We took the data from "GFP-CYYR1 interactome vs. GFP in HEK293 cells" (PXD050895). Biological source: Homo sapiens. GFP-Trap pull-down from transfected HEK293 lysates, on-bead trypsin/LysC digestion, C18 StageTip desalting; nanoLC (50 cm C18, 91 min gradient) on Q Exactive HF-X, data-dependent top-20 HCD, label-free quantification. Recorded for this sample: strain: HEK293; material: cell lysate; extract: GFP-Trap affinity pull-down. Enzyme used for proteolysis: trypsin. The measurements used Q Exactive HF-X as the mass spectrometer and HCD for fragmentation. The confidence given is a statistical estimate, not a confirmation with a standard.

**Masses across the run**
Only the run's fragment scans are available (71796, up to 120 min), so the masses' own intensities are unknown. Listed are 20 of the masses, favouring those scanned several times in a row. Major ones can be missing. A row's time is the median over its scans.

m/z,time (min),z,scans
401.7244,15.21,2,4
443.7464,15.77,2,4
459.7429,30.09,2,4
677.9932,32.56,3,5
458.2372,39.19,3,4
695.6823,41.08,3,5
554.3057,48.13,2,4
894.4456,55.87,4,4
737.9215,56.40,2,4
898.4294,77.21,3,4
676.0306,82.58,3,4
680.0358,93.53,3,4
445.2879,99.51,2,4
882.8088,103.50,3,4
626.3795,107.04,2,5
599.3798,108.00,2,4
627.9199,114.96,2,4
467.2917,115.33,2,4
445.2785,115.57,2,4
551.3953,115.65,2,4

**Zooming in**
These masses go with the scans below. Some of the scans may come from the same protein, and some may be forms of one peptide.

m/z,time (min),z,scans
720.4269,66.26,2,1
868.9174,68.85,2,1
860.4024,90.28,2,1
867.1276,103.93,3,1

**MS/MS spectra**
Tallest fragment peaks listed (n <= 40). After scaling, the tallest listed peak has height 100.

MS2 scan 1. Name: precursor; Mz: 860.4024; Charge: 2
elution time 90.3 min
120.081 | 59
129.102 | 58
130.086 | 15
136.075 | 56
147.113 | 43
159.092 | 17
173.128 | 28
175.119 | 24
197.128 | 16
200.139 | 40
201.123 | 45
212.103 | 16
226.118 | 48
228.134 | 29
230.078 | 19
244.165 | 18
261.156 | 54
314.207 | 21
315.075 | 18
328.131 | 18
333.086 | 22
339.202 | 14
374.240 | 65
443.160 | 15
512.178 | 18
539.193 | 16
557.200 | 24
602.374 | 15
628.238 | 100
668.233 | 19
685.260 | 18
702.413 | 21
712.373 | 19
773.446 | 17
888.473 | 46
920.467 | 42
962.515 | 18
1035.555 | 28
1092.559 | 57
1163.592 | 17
Ion assignments: 120.081 imm F, 129.102 y1-H2O, 130.086 y1-NH3, 147.113 y1, 197.128 a2, 200.139 int. NI-CO, 228.134 int. NI, 230.078 int. DN, 261.156 y2, 328.131 b3, 333.086 int. CDN, 374.240 y3, 443.160 b4, 539.193 b5-H2O, 557.200 b5, 628.238 b6, 668.233 b7-NH3, 685.260 b7, 702.413 y6, 773.446 y7, 888.473 y8, 1035.555 y9, 1092.559 y10, 1163.592 y11
Top hit: (-17.03)-QLCDNAGFDATNILNK 99%
Protein: T-complex protein 1 subunit eta (CCT7, Q99832)

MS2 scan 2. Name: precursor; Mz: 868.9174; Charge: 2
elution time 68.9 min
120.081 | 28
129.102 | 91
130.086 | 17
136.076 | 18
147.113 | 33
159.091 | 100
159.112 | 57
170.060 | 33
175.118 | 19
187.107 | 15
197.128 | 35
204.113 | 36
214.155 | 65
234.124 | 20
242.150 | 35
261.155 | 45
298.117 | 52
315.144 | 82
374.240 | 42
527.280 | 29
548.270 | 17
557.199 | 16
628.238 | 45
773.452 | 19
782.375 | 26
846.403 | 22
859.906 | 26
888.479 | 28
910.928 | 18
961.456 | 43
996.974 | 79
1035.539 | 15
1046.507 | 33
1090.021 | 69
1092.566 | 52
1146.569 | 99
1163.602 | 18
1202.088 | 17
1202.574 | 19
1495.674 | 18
Relative to scan 1, the neutral mass is about 17.03 Da heavier. Recurring here: that scan's y1, y2, y3, y7, y8, y9, y10 and y11.
Ion assignments: 120.081 imm F, 129.102 y1-H2O, 130.086 y1-NH3, 147.113 y1, 214.155 a2, 242.150 b2, 261.155 y2, 374.240 y3, 557.199 b5-NH3, 628.238 b6-NH3, 773.452 y7, 859.906 parent-H2O^2+, 888.479 y8, 1035.539 y9, 1092.566 y10, 1146.569 y11-NH3, 1163.602 y11, 1495.674 y14
Top hit: QLCDNAGFDATNILNK 99%
Protein: T-complex protein 1 subunit eta (CCT7, Q99832)

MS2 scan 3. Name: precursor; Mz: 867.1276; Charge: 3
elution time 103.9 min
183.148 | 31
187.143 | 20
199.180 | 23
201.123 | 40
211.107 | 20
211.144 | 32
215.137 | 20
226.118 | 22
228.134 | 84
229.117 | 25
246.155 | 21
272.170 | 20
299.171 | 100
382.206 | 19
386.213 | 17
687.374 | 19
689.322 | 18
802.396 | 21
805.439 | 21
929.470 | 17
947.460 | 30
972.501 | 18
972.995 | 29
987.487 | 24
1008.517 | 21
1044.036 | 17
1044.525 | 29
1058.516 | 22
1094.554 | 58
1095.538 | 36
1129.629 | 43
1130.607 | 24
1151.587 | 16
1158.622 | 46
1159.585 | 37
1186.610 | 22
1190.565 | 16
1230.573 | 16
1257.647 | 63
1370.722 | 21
Ion assignments: 211.107 b2-NH3, 228.134 b2, 272.170 y2, 299.171 b3, 386.213 y3, 929.470 y17^2+, 972.501 y8, 972.995 y18^2+, 1008.517 y19^2+, 1044.036 y20^2+, 1094.554 y21^2+, 1158.622 y10, 1186.610 y23^2+, 1257.647 y11
Top hit: INALTAASEAACLIVSVDETIKNPR 90%
Protein: T-complex protein 1 subunit eta (CCT7, Q99832)

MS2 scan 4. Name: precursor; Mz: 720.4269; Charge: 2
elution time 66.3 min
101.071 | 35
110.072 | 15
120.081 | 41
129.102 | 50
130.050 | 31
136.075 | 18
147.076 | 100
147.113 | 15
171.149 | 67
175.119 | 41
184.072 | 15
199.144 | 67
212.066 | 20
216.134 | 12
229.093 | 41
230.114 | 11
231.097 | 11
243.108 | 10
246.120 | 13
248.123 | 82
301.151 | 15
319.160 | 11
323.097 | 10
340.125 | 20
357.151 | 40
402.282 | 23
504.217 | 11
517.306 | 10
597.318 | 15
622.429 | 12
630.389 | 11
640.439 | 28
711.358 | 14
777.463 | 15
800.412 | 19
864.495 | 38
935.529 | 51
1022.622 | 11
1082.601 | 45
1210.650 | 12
Ion assignments: 101.071 imm Q, 130.050 y1-NH3, 147.076 y1, 171.149 a2, 199.144 b2, 216.134 int. SK, 230.114 y2-H2O, 231.097 y2-NH3, 248.123 y2, 301.151 y3-H2O, 319.160 y3, 622.429 b6-H2O, 640.439 b6, 800.412 y8, 1022.622 b10
Top hit: VVLSKLPIGDVATQ 90%
Protein: T-complex protein 1 subunit eta (CCT7, Q99832)

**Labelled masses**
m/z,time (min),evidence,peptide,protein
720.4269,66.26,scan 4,VVLSKLPIGDVATQ,CCT7
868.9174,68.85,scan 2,QLCDNAGFDATNILNK,CCT7
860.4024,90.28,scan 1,(-17.03)-QLCDNAGFDATNILNK,CCT7
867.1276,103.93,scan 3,INALTAASEAACLIVSVDETIKNPR,CCT7

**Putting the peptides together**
- Scans 1, 2, 3 and 4: 3 peptides of T-complex protein 1 subunit eta (CCT7, Q99832). These scans cover residues 288-301, 448-463 and 500-524 of its 543 residues.